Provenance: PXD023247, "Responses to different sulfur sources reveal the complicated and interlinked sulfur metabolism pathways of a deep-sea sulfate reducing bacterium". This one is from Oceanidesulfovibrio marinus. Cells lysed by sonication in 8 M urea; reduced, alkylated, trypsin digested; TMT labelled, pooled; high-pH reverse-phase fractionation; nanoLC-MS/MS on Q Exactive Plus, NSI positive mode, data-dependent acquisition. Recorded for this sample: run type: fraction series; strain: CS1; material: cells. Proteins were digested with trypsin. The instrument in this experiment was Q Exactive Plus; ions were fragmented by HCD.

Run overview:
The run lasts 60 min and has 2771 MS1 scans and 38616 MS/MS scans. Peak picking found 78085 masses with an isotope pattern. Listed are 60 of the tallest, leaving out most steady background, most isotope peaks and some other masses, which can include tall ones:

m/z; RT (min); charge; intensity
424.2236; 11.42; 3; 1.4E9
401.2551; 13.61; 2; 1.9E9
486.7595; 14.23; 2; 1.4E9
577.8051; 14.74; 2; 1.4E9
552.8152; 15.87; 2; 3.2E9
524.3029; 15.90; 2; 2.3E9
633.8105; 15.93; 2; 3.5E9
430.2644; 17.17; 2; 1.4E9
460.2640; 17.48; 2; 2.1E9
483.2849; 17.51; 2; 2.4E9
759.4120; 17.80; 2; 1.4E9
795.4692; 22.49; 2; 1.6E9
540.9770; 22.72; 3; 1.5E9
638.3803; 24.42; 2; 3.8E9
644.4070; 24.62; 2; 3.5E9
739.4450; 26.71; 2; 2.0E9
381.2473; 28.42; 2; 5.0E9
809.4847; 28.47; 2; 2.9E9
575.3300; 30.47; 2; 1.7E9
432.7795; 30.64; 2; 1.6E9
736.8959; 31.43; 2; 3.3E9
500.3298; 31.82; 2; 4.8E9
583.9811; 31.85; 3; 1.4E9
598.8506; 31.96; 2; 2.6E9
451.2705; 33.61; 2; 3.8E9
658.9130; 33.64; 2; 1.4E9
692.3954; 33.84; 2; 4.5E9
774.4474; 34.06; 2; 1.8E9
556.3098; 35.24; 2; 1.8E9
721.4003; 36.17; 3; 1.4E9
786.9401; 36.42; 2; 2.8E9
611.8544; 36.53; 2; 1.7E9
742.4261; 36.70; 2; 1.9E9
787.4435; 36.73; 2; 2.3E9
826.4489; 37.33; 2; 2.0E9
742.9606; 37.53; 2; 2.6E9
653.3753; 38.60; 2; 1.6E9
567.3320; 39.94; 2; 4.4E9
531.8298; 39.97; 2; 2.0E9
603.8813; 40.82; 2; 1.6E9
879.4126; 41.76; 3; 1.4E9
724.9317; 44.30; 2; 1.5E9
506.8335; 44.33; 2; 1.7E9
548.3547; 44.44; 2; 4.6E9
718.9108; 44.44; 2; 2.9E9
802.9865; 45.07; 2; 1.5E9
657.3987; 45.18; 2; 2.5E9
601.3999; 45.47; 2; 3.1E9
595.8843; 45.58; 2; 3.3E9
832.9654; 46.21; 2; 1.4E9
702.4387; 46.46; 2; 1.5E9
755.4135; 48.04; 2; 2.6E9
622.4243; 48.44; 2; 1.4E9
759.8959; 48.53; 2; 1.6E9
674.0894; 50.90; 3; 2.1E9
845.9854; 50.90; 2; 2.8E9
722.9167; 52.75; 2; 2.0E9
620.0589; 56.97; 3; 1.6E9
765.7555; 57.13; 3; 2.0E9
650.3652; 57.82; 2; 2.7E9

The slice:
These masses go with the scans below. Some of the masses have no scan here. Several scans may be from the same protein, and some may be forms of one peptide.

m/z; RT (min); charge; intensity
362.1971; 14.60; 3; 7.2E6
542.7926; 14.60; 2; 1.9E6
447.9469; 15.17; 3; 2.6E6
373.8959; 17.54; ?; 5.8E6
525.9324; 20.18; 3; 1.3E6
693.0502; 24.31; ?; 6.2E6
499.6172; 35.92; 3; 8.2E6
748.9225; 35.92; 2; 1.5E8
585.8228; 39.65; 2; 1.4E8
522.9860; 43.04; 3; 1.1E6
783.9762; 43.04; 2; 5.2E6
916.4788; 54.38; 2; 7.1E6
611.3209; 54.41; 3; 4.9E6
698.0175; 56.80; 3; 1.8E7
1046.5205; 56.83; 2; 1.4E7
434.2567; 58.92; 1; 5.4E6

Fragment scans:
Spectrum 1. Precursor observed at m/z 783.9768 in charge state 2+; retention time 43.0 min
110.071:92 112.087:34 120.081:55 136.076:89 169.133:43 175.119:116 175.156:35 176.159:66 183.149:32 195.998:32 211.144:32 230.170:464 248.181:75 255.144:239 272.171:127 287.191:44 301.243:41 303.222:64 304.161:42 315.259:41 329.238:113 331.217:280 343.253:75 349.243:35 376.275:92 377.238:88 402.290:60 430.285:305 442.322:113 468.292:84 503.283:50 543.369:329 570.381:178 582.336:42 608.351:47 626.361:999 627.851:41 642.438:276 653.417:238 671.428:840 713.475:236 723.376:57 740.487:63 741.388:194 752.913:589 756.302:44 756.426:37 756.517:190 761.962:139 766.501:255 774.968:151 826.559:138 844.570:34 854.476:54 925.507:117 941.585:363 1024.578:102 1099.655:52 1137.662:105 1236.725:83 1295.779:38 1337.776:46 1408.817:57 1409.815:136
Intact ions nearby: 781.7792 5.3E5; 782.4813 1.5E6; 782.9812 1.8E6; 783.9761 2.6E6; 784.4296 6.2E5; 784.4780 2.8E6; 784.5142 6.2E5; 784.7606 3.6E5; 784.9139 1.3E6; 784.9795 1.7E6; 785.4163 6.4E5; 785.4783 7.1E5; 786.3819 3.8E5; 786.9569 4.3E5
Interpretation: (tmt)-TVLVALN(deam)GTPVPR
Confidence: confident
From: 1,4-alpha-glucan branching enzyme GlgB (glgB, A0A6M4X8Z9)
Fragment annotation:
110.071 92 unassigned
112.087 34 Imm-R-NH3
120.081 55 unassigned
136.076 89 unassigned
169.133 43 unassigned
175.119 116 y1+
175.156 35 unassigned
176.159 66 unassigned
183.149 32 unassigned
195.998 32 unassigned
211.144 32 unassigned
230.170 464 whole tag
248.181 75 unassigned
255.144 239 y2-NH3+
272.171 127 y2+
287.191 44 unassigned
301.243 41 unassigned
303.222 64 a1+
304.161 42 unassigned
315.259 41 unassigned
329.238 113 unassigned
331.217 280 b1+
343.253 75 unassigned
349.243 35 unassigned
376.275 92 unassigned
377.238 88 unassigned
402.290 60 a2+
430.285 305 b2+
442.322 113 unassigned
468.292 84 y4+
503.283 50 unassigned
543.369 329 b3+
570.381 178 unassigned
582.336 42 unassigned
608.351 47 y6-H2O+
626.361 999 y6+
627.851 41 unassigned
642.438 276 b4+
653.417 238 unassigned
671.428 840 unassigned
713.475 236 b5+
723.376 57 y7-H2O+
740.487 63 unassigned
741.388 194 y7+
752.913 589 unassigned
756.302 44 unassigned
756.426 37 unassigned
756.517 190 unassigned
761.962 139 unassigned
766.501 255 unassigned
774.968 151 precursor-H2O++
826.559 138 b6+
844.570 34 unassigned
854.476 54 y8+
925.507 117 y9+
941.585 363 b7+
1024.578 102 y10+
1099.655 52 b9+
1137.662 105 y11+
1236.725 83 y12+
1295.779 38 b11+
1337.776 46 unassigned
1408.817 57 unassigned
1409.815 136 unassigned

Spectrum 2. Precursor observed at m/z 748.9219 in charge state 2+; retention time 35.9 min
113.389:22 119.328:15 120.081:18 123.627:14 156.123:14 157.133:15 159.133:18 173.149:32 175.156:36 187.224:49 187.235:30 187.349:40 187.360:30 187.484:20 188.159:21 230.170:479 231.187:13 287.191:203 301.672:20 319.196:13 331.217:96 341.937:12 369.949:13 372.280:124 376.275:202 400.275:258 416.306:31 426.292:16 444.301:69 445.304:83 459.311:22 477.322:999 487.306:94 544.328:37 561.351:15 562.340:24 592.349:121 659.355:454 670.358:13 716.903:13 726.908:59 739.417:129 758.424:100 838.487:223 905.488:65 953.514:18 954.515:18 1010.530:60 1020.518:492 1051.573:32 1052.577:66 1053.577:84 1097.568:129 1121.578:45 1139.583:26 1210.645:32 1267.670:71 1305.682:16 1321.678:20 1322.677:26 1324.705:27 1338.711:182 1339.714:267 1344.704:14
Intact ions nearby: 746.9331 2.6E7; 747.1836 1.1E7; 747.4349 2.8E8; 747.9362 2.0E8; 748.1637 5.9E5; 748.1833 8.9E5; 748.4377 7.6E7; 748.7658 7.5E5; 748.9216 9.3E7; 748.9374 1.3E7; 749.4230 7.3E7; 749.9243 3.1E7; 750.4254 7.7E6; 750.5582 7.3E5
Interpretation: (tmt)-GISGDVFDTK(tmt)
Confidence: confident
From: Uncharacterized protein (DQK91_19990, A0A6P1ZCT1)
Fragment annotation:
113.389 22 unassigned
119.328 15 unassigned
120.081 18 Imm-F
123.627 14 unassigned
156.123 14 unassigned
157.133 15 unassigned
159.133 18 unassigned
173.149 32 unassigned
175.156 36 unassigned
187.224 49 unassigned
187.235 30 unassigned
187.349 40 unassigned
187.360 30 unassigned
187.484 20 unassigned
188.159 21 unassigned
230.170 479 whole tag
231.187 13 unassigned
287.191 203 b1+
301.672 20 unassigned
319.196 13 unassigned
331.217 96 unassigned
341.937 12 unassigned
369.949 13 unassigned
372.280 124 a2+
376.275 202 y1+
400.275 258 b2+
416.306 31 unassigned
426.292 16 unassigned
444.301 69 unassigned
445.304 83 unassigned
459.311 22 a3+
477.322 999 y2+
487.306 94 b3+
544.328 37 b4+
561.351 15 unassigned
562.340 24 unassigned
592.349 121 y3+
659.355 454 b5+
670.358 13 unassigned
716.903 13 unassigned
726.908 59 unassigned
739.417 129 y4+
758.424 100 b6+
838.487 223 y5+
905.488 65 b7+
953.514 18 y6+
954.515 18 y6+ iso1
1010.530 60 y7+
1020.518 492 b8+
1051.573 32 unassigned
1052.577 66 unassigned
1053.577 84 unassigned
1097.568 129 y8+
1121.578 45 unassigned
1139.583 26 unassigned
1210.645 32 y9+
1267.670 71 unassigned
1305.682 16 unassigned
1321.678 20 unassigned
1322.677 26 unassigned
1324.705 27 unassigned
1338.711 182 unassigned
1339.714 267 unassigned
1344.704 14 unassigned

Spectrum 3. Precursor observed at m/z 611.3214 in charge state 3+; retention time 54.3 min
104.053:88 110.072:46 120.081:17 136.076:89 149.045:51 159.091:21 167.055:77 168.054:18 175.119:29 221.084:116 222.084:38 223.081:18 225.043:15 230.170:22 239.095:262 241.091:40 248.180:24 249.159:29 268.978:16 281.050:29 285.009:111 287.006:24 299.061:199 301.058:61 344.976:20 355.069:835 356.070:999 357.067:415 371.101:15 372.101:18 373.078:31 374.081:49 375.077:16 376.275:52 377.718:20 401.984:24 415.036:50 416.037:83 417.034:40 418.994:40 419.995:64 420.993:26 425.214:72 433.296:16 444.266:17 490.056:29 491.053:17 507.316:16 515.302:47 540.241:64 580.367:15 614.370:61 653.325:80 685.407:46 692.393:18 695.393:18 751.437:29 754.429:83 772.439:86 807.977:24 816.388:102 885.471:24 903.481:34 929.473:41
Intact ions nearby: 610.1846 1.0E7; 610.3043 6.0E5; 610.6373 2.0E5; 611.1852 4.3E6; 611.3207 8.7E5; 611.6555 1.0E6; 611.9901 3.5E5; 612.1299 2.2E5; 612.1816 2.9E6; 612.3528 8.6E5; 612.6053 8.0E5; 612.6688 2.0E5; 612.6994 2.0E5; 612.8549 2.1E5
Interpretation: (tmt)-VDAVASMLYLDYSR
Confidence: confident
From: 1,4-alpha-glucan branching enzyme GlgB (glgB, A0A6M4X8Z9)
Fragment annotation:
104.053 88 Imm-M
110.072 46 unassigned
120.081 17 unassigned
136.076 89 Imm-Y
149.045 51 unassigned
159.091 21 unassigned
167.055 77 unassigned
168.054 18 unassigned
175.119 29 y1+
221.084 116 unassigned
222.084 38 unassigned
223.081 18 unassigned
225.043 15 unassigned
230.170 22 whole tag
239.095 262 unassigned
241.091 40 unassigned
248.180 24 unassigned
249.159 29 unassigned
268.978 16 unassigned
281.050 29 unassigned
285.009 111 unassigned
287.006 24 unassigned
299.061 199 unassigned
301.058 61 unassigned
344.976 20 unassigned
355.069 835 unassigned
356.070 999 unassigned
357.067 415 unassigned
371.101 15 unassigned
372.101 18 unassigned
373.078 31 unassigned
374.081 49 unassigned
375.077 16 unassigned
376.275 52 unassigned
377.718 20 unassigned
401.984 24 unassigned
415.036 50 unassigned
416.037 83 unassigned
417.034 40 unassigned
418.994 40 unassigned
419.995 64 unassigned
420.993 26 unassigned
425.214 72 y3+
433.296 16 unassigned
444.266 17 b2+
490.056 29 unassigned
491.053 17 unassigned
507.316 16 unassigned
515.302 47 b3+
540.241 64 y4+
580.367 15 unassigned
614.370 61 b4+
653.325 80 y5+
685.407 46 b5+
692.393 18 unassigned
695.393 18 unassigned
751.437 29 unassigned
754.429 83 b6-H2O+
772.439 86 b6+
807.977 24 unassigned
816.388 102 y6+
885.471 24 b7-H2O+
903.481 34 b7+
929.473 41 y7+

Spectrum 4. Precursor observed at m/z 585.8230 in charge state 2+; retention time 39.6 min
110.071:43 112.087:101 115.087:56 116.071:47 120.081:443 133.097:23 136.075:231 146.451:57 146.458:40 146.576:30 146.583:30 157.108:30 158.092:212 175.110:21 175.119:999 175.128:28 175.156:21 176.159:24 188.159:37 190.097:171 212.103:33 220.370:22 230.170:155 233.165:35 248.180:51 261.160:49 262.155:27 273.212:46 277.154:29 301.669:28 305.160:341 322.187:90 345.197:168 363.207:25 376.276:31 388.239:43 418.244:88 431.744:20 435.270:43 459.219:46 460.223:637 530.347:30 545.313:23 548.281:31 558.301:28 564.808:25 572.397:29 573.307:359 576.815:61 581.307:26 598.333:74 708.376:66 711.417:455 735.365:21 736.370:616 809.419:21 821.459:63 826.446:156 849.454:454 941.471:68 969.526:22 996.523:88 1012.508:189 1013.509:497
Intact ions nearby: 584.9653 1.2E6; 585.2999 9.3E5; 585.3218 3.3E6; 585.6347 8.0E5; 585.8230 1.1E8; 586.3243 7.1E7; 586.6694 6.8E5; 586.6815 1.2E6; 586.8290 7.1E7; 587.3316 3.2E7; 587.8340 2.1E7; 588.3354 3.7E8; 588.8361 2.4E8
Interpretation: (tmt)-DDIYLFR
Confidence: confident
From: 1,4-alpha-glucan branching enzyme GlgB (glgB, A0A6M4X8Z9)
Fragment annotation:
110.071 43 unassigned
112.087 101 Imm-R-NH3
115.087 56 unassigned
116.071 47 unassigned
120.081 443 Imm-F
133.097 23 unassigned
136.075 231 Imm-Y
146.451 57 unassigned
146.458 40 unassigned
146.576 30 unassigned
146.583 30 unassigned
157.108 30 y1-H2O+
158.092 212 y1-NH3+
175.110 21 unassigned
175.119 999 y1+
175.128 28 unassigned
175.156 21 unassigned
176.159 24 unassigned
188.159 37 unassigned
190.097 171 unassigned
212.103 33 unassigned
220.370 22 unassigned
230.170 155 whole tag
233.165 35 int. LF-CO
248.180 51 unassigned
261.160 49 int. LF
262.155 27 unassigned
273.212 46 unassigned
277.154 29 int. IY
301.669 28 unassigned
305.160 341 y2-NH3+
322.187 90 y2+
345.197 168 b1+
363.207 25 unassigned
376.276 31 unassigned
388.239 43 unassigned
418.244 88 y3-NH3+
431.744 20 unassigned
435.270 43 y3+
459.219 46 unassigned
460.223 637 b2+
530.347 30 unassigned
545.313 23 a3+
548.281 31 unassigned
558.301 28 unassigned
564.808 25 unassigned
572.397 29 unassigned
573.307 359 b3+
576.815 61 precursor-H2O++
581.307 26 y4-NH3+
598.333 74 y4+
708.376 66 a4+
711.417 455 y5+
735.365 21 unassigned
736.370 616 b4+
809.419 21 y6-NH3+
821.459 63 a5+
826.446 156 y6+
849.454 454 b5+
941.471 68 unassigned
969.526 22 unassigned
996.523 88 b6+
1012.508 189 unassigned
1013.509 497 unassigned

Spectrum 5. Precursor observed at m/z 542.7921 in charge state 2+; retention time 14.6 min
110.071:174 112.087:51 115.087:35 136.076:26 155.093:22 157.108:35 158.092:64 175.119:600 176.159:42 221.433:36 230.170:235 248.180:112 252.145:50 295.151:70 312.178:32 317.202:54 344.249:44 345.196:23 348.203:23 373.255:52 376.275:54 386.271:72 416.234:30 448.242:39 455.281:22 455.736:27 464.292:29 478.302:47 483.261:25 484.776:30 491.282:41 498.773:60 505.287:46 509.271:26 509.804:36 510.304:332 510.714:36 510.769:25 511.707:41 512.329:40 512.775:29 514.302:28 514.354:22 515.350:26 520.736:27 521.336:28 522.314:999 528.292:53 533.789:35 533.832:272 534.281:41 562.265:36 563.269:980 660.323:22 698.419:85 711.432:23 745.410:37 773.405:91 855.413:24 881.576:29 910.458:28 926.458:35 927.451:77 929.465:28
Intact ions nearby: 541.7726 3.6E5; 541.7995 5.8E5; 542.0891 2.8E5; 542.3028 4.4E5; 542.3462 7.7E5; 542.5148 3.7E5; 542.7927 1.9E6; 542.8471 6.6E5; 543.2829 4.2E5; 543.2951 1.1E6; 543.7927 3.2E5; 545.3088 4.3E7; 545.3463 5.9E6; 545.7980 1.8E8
Interpretation: (tmt)-SMDPIHR
Confidence: confident
From: 1,4-alpha-glucan branching enzyme GlgB (glgB, A0A6M4X8Z9)
Fragment annotation:
110.071 174 Imm-H
112.087 51 Imm-R-NH3
115.087 35 unassigned
136.076 26 unassigned
155.093 22 unassigned
157.108 35 y1-H2O+
158.092 64 y1-NH3+
175.119 600 y1+
176.159 42 unassigned
221.433 36 unassigned
230.170 235 whole tag
248.180 112 unassigned
252.145 50 unassigned
295.151 70 y2-NH3+
312.178 32 y2+
317.202 54 b1+
344.249 44 unassigned
345.196 23 unassigned
348.203 23 int. PIH
373.255 52 unassigned
376.275 54 unassigned
386.271 72 unassigned
416.234 30 unassigned
448.242 39 b2+
455.281 22 unassigned
455.736 27 b6++
464.292 29 unassigned
478.302 47 unassigned
483.261 25 unassigned
484.776 30 unassigned
491.282 41 unassigned
498.773 60 unassigned
505.287 46 y4-NH3+
509.271 26 unassigned
509.804 36 unassigned
510.304 332 unassigned
510.714 36 unassigned
510.769 25 unassigned
511.707 41 unassigned
512.329 40 unassigned
512.775 29 unassigned
514.302 28 unassigned
514.354 22 unassigned
515.350 26 unassigned
520.736 27 unassigned
521.336 28 unassigned
522.314 999 y4+
528.292 53 unassigned
533.789 35 precursor-H2O++
533.832 272 unassigned
534.281 41 precursor-NH3++
562.265 36 unassigned
563.269 980 b3+
660.323 22 b4+
698.419 85 unassigned
711.432 23 unassigned
745.410 37 a5+
773.405 91 b5+
855.413 24 unassigned
881.576 29 unassigned
910.458 28 b6+
926.458 35 unassigned
927.451 77 unassigned
929.465 28 unassigned

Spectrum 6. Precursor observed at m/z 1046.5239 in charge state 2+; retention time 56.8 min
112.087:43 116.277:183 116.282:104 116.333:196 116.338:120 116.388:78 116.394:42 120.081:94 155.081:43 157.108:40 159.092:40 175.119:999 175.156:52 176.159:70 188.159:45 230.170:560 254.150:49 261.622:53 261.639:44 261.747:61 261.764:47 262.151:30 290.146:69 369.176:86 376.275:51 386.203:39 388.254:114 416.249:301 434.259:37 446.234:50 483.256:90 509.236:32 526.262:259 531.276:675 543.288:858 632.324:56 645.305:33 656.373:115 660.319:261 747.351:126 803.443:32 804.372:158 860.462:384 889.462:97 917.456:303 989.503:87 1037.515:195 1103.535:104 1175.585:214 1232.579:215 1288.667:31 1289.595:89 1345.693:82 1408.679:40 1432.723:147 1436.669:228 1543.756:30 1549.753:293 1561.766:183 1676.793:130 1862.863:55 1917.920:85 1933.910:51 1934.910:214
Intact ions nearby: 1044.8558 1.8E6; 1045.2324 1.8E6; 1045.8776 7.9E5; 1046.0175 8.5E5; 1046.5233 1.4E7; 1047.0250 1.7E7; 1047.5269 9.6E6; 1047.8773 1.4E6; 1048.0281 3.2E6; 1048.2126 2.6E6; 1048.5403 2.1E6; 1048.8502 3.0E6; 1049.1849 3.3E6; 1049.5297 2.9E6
Interpretation: (tmt)-WDESGIWEGFIPGVDR
Confidence: confident
From: 1,4-alpha-glucan branching enzyme GlgB (glgB, A0A6M4X8Z9)
Fragment annotation:
112.087 43 Imm-R-NH3
116.277 183 unassigned
116.282 104 unassigned
116.333 196 unassigned
116.338 120 unassigned
116.388 78 unassigned
116.394 42 unassigned
120.081 94 Imm-F
155.081 43 int. PG
157.108 40 y1-H2O+
159.092 40 Imm-W
175.119 999 y1+
175.156 52 unassigned
176.159 70 unassigned
188.159 45 unassigned
230.170 560 whole tag
254.150 49 int. PGV
261.622 53 unassigned
261.639 44 unassigned
261.747 61 unassigned
261.764 47 unassigned
262.151 30 unassigned
290.146 69 y2+
369.176 86 int. PGVD
376.275 51 unassigned
386.203 39 unassigned
388.254 114 a1+
416.249 301 b1+
434.259 37 unassigned
446.234 50 y4+
483.256 90 unassigned
509.236 32 unassigned
526.262 259 y5-NH3+
531.276 675 b2+
543.288 858 y5+
632.324 56 a3+
645.305 33 unassigned
656.373 115 y6+
660.319 261 b3+
747.351 126 b4+
803.443 32 y7+
804.372 158 b5+
860.462 384 y8+
889.462 97 a6+
917.456 303 b6+
989.503 87 y9+
1037.515 195 precursor-H2O++
1103.535 104 b7+
1175.585 214 y10+
1232.579 215 b8+
1288.667 31 y11+
1289.595 89 b9+
1345.693 82 y12+
1408.679 40 a10+
1432.723 147 y13+
1436.669 228 b10+
1543.756 30 y14-H2O+
1549.753 293 b11+
1561.766 183 y14+
1676.793 130 y15+
1862.863 55 unassigned
1917.920 85 b15+
1933.910 51 unassigned
1934.910 214 unassigned

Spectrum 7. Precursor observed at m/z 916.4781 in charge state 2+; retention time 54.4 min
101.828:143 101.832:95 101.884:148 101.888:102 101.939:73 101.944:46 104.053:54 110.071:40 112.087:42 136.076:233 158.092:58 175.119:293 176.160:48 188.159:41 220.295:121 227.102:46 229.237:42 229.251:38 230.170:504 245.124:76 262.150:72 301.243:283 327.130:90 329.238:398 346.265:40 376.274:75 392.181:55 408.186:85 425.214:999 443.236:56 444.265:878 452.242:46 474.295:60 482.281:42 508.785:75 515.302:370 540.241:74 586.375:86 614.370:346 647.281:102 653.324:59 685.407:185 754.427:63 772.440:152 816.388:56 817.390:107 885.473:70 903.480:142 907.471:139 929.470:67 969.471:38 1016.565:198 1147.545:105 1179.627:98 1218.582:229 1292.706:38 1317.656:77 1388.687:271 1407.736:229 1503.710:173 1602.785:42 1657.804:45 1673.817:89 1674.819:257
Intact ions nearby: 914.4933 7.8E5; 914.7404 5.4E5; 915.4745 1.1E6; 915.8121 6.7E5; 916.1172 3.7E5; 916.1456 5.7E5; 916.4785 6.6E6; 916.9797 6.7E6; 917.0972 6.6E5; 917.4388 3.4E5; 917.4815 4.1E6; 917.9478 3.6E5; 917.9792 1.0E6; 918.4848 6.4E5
The same neutral mass as scan 3, in a different charge state and at about the same time. Shared peaks include that scan's b6+, b7+, y1+, y3+, y4+, y5+, y6+ and y7+.
Interpretation: (tmt)-VDAVASMLYLDYSR
Confidence: confident
From: 1,4-alpha-glucan branching enzyme GlgB (glgB, A0A6M4X8Z9)
Fragment annotation:
101.828 143 unassigned
101.832 95 unassigned
101.884 148 unassigned
101.888 102 unassigned
101.939 73 unassigned
101.944 46 unassigned
104.053 54 Imm-M
110.071 40 unassigned
112.087 42 Imm-R-NH3
136.076 233 Imm-Y
158.092 58 y1-NH3+
175.119 293 y1+
176.160 48 unassigned
188.159 41 unassigned
220.295 121 unassigned
227.102 46 unassigned
229.237 42 unassigned
229.251 38 unassigned
230.170 504 whole tag
245.124 76 y2-NH3+
262.150 72 y2+
301.243 283 a1+
327.130 90 unassigned
329.238 398 b1+
346.265 40 unassigned
376.274 75 unassigned
392.181 55 int. YLD
408.186 85 y3-NH3+
425.214 999 y3+
443.236 56 unassigned
444.265 878 b2+
452.242 46 unassigned
474.295 60 unassigned
482.281 42 unassigned
508.785 75 unassigned
515.302 370 b3+
540.241 74 y4+
586.375 86 a4+
614.370 346 b4+
647.281 102 unassigned
653.324 59 y5+
685.407 185 b5+
754.427 63 b6-H2O+
772.440 152 b6+
816.388 56 y6+
817.390 107 unassigned
885.473 70 b7-H2O+
903.480 142 b7+
907.471 139 precursor-H2O++
929.470 67 y7+
969.471 38 unassigned
1016.565 198 b8+
1147.545 105 y9+
1179.627 98 b9+
1218.582 229 y10+
1292.706 38 b10+
1317.656 77 y11+
1388.687 271 y12+
1407.736 229 b11+
1503.710 173 y13+
1602.785 42 unassigned
1657.804 45 unassigned
1673.817 89 unassigned
1674.819 257 unassigned

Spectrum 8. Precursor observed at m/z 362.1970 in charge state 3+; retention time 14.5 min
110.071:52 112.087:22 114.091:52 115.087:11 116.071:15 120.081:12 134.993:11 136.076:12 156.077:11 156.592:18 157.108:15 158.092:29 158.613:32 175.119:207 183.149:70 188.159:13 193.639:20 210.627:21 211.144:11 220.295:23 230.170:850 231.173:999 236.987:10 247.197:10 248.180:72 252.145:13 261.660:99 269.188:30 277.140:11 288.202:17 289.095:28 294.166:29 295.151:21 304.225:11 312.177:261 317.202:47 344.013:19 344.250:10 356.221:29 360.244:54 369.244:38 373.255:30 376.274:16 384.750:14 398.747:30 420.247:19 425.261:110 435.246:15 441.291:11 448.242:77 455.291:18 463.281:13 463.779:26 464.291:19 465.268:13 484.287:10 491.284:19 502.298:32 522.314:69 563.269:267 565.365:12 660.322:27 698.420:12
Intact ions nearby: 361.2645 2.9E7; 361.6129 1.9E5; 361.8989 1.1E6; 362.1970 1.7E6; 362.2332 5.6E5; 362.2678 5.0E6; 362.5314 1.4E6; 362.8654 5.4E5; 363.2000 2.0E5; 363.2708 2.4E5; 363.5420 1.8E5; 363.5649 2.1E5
Same neutral mass as scan 5, at another charge and at about the same time. Shared peaks include that scan's b1+, b2+, b3+, b4+, y1+, y2+ and y4+.
Interpretation: (tmt)-SMDPIHR
Confidence: confident
From: 1,4-alpha-glucan branching enzyme GlgB (glgB, A0A6M4X8Z9)
Fragment annotation:
110.071 52 Imm-H
112.087 22 Imm-R-NH3
114.091 52 unassigned
115.087 11 unassigned
116.071 15 unassigned
120.081 12 unassigned
134.993 11 unassigned
136.076 12 unassigned
156.077 11 unassigned
156.592 18 y2++
157.108 15 y1-H2O+
158.092 29 y1-NH3+
158.613 32 unassigned
175.119 207 y1+
183.149 70 unassigned
188.159 13 unassigned
193.639 20 unassigned
210.627 21 unassigned
211.144 11 unassigned
220.295 23 unassigned
230.170 850 whole tag
231.173 999 unassigned
236.987 10 unassigned
247.197 10 unassigned
248.180 72 unassigned
252.145 13 unassigned
261.660 99 y4++
269.188 30 unassigned
277.140 11 unassigned
288.202 17 unassigned
289.095 28 unassigned
294.166 29 y2-H2O+
295.151 21 y2-NH3+
304.225 11 unassigned
312.177 261 y2+
317.202 47 b1+
344.013 19 unassigned
344.250 10 unassigned
356.221 29 unassigned
360.244 54 unassigned
369.244 38 unassigned
373.255 30 unassigned
376.274 16 unassigned
384.750 14 unassigned
398.747 30 unassigned
420.247 19 a2+
425.261 110 y3+
435.246 15 unassigned
441.291 11 unassigned
448.242 77 b2+
455.291 18 unassigned
463.281 13 unassigned
463.779 26 unassigned
464.291 19 unassigned
465.268 13 unassigned
484.287 10 unassigned
491.284 19 unassigned
502.298 32 unassigned
522.314 69 y4+
563.269 267 b3+
565.365 12 unassigned
660.322 27 b4+
698.420 12 unassigned

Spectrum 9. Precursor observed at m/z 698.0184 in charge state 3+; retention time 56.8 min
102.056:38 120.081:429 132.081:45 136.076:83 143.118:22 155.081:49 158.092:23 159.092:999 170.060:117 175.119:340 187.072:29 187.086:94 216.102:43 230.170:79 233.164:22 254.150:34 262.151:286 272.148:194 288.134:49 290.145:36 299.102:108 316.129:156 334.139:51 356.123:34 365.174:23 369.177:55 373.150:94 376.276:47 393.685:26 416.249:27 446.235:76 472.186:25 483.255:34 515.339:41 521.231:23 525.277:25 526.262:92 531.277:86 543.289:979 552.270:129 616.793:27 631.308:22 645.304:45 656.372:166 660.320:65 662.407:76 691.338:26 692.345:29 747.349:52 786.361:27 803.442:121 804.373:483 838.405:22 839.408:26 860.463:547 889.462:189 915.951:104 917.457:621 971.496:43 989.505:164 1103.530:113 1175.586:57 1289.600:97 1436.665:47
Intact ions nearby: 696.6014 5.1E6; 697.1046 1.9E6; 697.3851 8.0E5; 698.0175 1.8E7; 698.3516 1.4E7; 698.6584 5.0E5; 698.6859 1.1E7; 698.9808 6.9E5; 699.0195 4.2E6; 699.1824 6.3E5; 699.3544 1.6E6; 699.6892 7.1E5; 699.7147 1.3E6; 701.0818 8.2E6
Same neutral mass as scan 6, at another charge and at about the same time. Recurring here: scan 6's y2+, y4+, y5+, y6+, y7+, y8+, y9+ and y10+.
Interpretation: (tmt)-WDESGIWEGFIPGVDR
Confidence: confident
From: 1,4-alpha-glucan branching enzyme GlgB (glgB, A0A6M4X8Z9)
Fragment annotation:
102.056 38 Imm-E
120.081 429 Imm-F
132.081 45 unassigned
136.076 83 unassigned
143.118 22 unassigned
155.081 49 int. PG
158.092 23 y1-NH3+
159.092 999 Imm-W
170.060 117 unassigned
175.119 340 y1+
187.072 29 int. EG
187.086 94 unassigned
216.102 43 unassigned
230.170 79 whole tag
233.164 22 unassigned
254.150 34 int. PGV
262.151 286 unassigned
272.148 194 y5++
288.134 49 int. WE-CO
290.145 36 y2+
299.102 108 unassigned
316.129 156 int. WE
334.139 51 int. EGF
356.123 34 unassigned
365.174 23 unassigned
369.177 55 int. PGVD
373.150 94 int. WEG
376.276 47 unassigned
393.685 26 unassigned
416.249 27 b1+
446.235 76 y4+
472.186 25 unassigned
483.255 34 unassigned
515.339 41 unassigned
521.231 23 unassigned
525.277 25 y5-H2O+
526.262 92 y5-NH3+
531.277 86 b2+
543.289 979 y5+
552.270 129 unassigned
616.793 27 unassigned
631.308 22 unassigned
645.304 45 unassigned
656.372 166 y6+
660.320 65 b3+
662.407 76 unassigned
691.338 26 unassigned
692.345 29 precursor-NH3+++
747.349 52 b4+
786.361 27 b5-H2O+
803.442 121 y7+
804.373 483 b5+
838.405 22 unassigned
839.408 26 unassigned
860.463 547 y8+
889.462 189 a6+
915.951 104 unassigned
917.457 621 b6+
971.496 43 y9-H2O+
989.505 164 y9+
1103.530 113 b7+
1175.586 57 y10+
1289.600 97 b9+
1436.665 47 b10+

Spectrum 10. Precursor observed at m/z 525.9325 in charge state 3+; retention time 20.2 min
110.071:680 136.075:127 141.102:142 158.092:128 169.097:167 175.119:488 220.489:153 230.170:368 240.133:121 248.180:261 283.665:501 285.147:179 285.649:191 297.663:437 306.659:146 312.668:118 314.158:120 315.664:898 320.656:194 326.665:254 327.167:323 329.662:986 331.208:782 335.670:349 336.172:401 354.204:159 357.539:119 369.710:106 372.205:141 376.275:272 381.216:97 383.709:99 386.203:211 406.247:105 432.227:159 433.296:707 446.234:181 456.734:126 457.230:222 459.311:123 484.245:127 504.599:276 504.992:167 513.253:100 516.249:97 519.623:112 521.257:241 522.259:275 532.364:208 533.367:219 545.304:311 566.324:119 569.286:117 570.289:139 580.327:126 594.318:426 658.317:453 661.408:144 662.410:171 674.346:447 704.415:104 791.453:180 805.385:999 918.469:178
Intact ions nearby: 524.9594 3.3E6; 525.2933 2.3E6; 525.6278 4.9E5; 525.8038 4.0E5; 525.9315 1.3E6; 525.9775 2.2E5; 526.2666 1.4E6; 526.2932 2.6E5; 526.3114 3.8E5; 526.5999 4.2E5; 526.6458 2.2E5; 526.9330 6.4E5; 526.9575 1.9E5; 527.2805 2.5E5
Interpretation: (tmt)-M(ox)GSHIMEVDGVR
Confidence: confident
From: 1,4-alpha-glucan branching enzyme GlgB (glgB, A0A6M4X8Z9)
Fragment annotation:
110.071 680 Imm-H
136.075 127 unassigned
141.102 142 unassigned
158.092 128 y1-NH3+
169.097 167 unassigned
175.119 488 y1+
220.489 153 unassigned
230.170 368 whole tag
240.133 121 unassigned
248.180 261 unassigned
283.665 501 unassigned
285.147 179 unassigned
285.649 191 unassigned
297.663 437 unassigned
306.659 146 unassigned
312.668 118 unassigned
314.158 120 unassigned
315.664 898 unassigned
320.656 194 b4-H2O++
326.665 254 unassigned
327.167 323 unassigned
329.662 986 b4++
331.208 782 y3+
335.670 349 unassigned
336.172 401 unassigned
354.204 159 unassigned
357.539 119 unassigned
369.710 106 unassigned
372.205 141 unassigned
376.275 272 unassigned
381.216 97 unassigned
383.709 99 unassigned
386.203 211 b5++
406.247 105 unassigned
432.227 159 unassigned
433.296 707 unassigned
446.234 181 y4+
456.734 126 unassigned
457.230 222 unassigned
459.311 123 unassigned
484.245 127 unassigned
504.599 276 precursor-CH4SO+++
504.992 167 unassigned
513.253 100 unassigned
516.249 97 b7++
519.623 112 unassigned
521.257 241 b3+
522.259 275 unassigned
532.364 208 unassigned
533.367 219 unassigned
545.304 311 y5+
566.324 119 unassigned
569.286 117 unassigned
570.289 139 unassigned
580.327 126 unassigned
594.318 426 b4-CH4SO+
658.317 453 b4+
661.408 144 unassigned
662.410 171 unassigned
674.346 447 y6+
704.415 104 unassigned
791.453 180 unassigned
805.385 999 y7+
918.469 178 y8+

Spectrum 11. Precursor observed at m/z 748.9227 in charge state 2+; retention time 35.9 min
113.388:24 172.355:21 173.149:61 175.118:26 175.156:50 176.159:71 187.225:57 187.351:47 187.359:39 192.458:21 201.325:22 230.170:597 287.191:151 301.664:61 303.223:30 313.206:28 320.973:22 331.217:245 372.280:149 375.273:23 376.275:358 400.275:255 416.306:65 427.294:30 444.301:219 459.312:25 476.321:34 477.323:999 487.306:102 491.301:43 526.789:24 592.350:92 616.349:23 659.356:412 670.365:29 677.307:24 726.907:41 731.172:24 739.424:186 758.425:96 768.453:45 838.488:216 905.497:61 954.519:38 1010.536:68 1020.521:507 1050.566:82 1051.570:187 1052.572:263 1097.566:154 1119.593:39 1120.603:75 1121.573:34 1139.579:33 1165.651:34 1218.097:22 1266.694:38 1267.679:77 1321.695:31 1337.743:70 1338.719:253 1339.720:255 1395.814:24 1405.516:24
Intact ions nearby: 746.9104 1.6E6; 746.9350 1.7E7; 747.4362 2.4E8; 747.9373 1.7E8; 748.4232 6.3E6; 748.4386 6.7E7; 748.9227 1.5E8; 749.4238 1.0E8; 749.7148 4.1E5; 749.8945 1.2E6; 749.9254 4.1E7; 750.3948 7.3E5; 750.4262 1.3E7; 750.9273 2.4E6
Same precursor as scan 2 and at about the same time. Shared peaks include scan 2's b8+, y1+, y2+, y3+, y4+, y5+, y7+ and y8+.
Interpretation: (tmt)-GISGDVFDTK(tmt)
Confidence: confident
From: Uncharacterized protein (DQK91_19990, A0A6P1ZCT1)
Fragment annotation:
113.388 24 unassigned
172.355 21 unassigned
173.149 61 unassigned
175.118 26 unassigned
175.156 50 unassigned
176.159 71 unassigned
187.225 57 unassigned
187.351 47 unassigned
187.359 39 unassigned
192.458 21 unassigned
201.325 22 unassigned
230.170 597 whole tag
287.191 151 b1+
301.664 61 unassigned
303.223 30 unassigned
313.206 28 unassigned
320.973 22 unassigned
331.217 245 unassigned
372.280 149 a2+
375.273 23 unassigned
376.275 358 y1+
400.275 255 b2+
416.306 65 unassigned
427.294 30 unassigned
444.301 219 unassigned
459.312 25 a3+
476.321 34 unassigned
477.323 999 y2+
487.306 102 b3+
491.301 43 unassigned
526.789 24 unassigned
592.350 92 y3+
616.349 23 unassigned
659.356 412 b5+
670.365 29 unassigned
677.307 24 unassigned
726.907 41 unassigned
731.172 24 unassigned
739.424 186 y4+
758.425 96 b6+
768.453 45 unassigned
838.488 216 y5+
905.497 61 b7+
954.519 38 unassigned
1010.536 68 y7+
1020.521 507 b8+
1050.566 82 unassigned
1051.570 187 unassigned
1052.572 263 unassigned
1097.566 154 y8+
1119.593 39 unassigned
1120.603 75 unassigned
1121.573 34 b9+
1139.579 33 unassigned
1165.651 34 unassigned
1218.097 22 unassigned
1266.694 38 unassigned
1267.679 77 unassigned
1321.695 31 unassigned
1337.743 70 unassigned
1338.719 253 unassigned
1339.720 255 unassigned
1395.814 24 unassigned
1405.516 24 unassigned

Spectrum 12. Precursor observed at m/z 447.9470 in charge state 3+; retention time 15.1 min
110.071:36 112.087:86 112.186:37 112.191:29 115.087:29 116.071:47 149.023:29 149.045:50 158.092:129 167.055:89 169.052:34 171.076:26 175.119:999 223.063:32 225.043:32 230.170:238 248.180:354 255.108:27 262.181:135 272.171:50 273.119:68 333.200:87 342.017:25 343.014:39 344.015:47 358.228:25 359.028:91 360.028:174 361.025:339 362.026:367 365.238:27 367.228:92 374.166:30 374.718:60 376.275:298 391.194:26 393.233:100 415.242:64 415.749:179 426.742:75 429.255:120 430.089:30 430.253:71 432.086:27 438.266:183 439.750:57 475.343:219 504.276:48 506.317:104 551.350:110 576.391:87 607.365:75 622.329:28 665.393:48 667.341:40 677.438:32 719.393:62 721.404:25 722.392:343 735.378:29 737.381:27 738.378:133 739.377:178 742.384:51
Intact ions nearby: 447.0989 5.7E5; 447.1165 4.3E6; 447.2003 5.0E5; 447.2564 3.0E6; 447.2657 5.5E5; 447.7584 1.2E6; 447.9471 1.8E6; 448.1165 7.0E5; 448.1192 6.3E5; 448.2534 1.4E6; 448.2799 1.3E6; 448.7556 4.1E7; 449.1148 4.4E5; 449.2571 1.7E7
Interpretation: (tmt)-HAINTTVK(tmt)
Confidence: confident
From: Uncharacterized protein (DQK91_19990, A0A6P1ZCT1)
Fragment annotation:
110.071 36 Imm-H
112.087 86 unassigned
112.186 37 unassigned
112.191 29 unassigned
115.087 29 unassigned
116.071 47 unassigned
149.023 29 unassigned
149.045 50 unassigned
158.092 129 unassigned
167.055 89 unassigned
169.052 34 unassigned
171.076 26 unassigned
175.119 999 unassigned
223.063 32 unassigned
225.043 32 unassigned
230.170 238 whole tag
248.180 354 unassigned
255.108 27 unassigned
262.181 135 unassigned
272.171 50 unassigned
273.119 68 unassigned
333.200 87 b4++
342.017 25 unassigned
343.014 39 unassigned
344.015 47 unassigned
358.228 25 unassigned
359.028 91 unassigned
360.028 174 unassigned
361.025 339 unassigned
362.026 367 unassigned
365.238 27 unassigned
367.228 92 b1+
374.166 30 unassigned
374.718 60 b5-H2O++
376.275 298 y1+
391.194 26 unassigned
393.233 100 unassigned
415.242 64 unassigned
415.749 179 unassigned
426.742 75 unassigned
429.255 120 unassigned
430.089 30 unassigned
430.253 71 unassigned
432.086 27 unassigned
438.266 183 b2+
439.750 57 unassigned
475.343 219 y2+
504.276 48 unassigned
506.317 104 unassigned
551.350 110 b3+
576.391 87 y3+
607.365 75 unassigned
622.329 28 unassigned
665.393 48 b4+
667.341 40 unassigned
677.438 32 y4+
719.393 62 unassigned
721.404 25 unassigned
722.392 343 unassigned
735.378 29 unassigned
737.381 27 unassigned
738.378 133 unassigned
739.377 178 unassigned
742.384 51 unassigned

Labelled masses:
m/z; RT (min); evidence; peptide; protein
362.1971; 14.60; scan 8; (tmt)-SMDPIHR; glgB
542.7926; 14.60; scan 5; (tmt)-SMDPIHR; glgB
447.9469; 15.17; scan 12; (tmt)-HAINTTVK(tmt); Uncharacterized protein (A0A6P1ZCT1)
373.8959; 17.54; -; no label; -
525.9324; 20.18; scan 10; (tmt)-M(ox)GSHIMEVDGVR; glgB
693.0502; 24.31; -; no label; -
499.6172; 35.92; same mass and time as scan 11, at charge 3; (tmt)-GISGDVFDTK(tmt); Uncharacterized protein (A0A6P1ZCT1)
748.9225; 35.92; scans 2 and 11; (tmt)-GISGDVFDTK(tmt); Uncharacterized protein (A0A6P1ZCT1)
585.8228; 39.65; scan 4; (tmt)-DDIYLFR; glgB
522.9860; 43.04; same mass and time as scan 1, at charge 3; (tmt)-TVLVALN(deam)GTPVPR; glgB
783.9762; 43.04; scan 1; (tmt)-TVLVALN(deam)GTPVPR; glgB
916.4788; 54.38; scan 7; (tmt)-VDAVASMLYLDYSR; glgB
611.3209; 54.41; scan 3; (tmt)-VDAVASMLYLDYSR; glgB
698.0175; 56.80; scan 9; (tmt)-WDESGIWEGFIPGVDR; glgB
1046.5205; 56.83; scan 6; (tmt)-WDESGIWEGFIPGVDR; glgB
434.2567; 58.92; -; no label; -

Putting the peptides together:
- Scans 1, 3, 4, 5, 6, 7, 8, 9 and 10: 6 peptides of 1,4-alpha-glucan branching enzyme GlgB (glgB, A0A6M4X8Z9). These scans cover residues 15-21, 32-43, 77-92, 317-330, 407-413 and 561-573 of its 637 residues.
- Scans 2, 11 and 12: 2 peptides of Uncharacterized protein (DQK91_19990, A0A6P1ZCT1). These scans cover residues 86-95 and 148-155 of its 162 residues.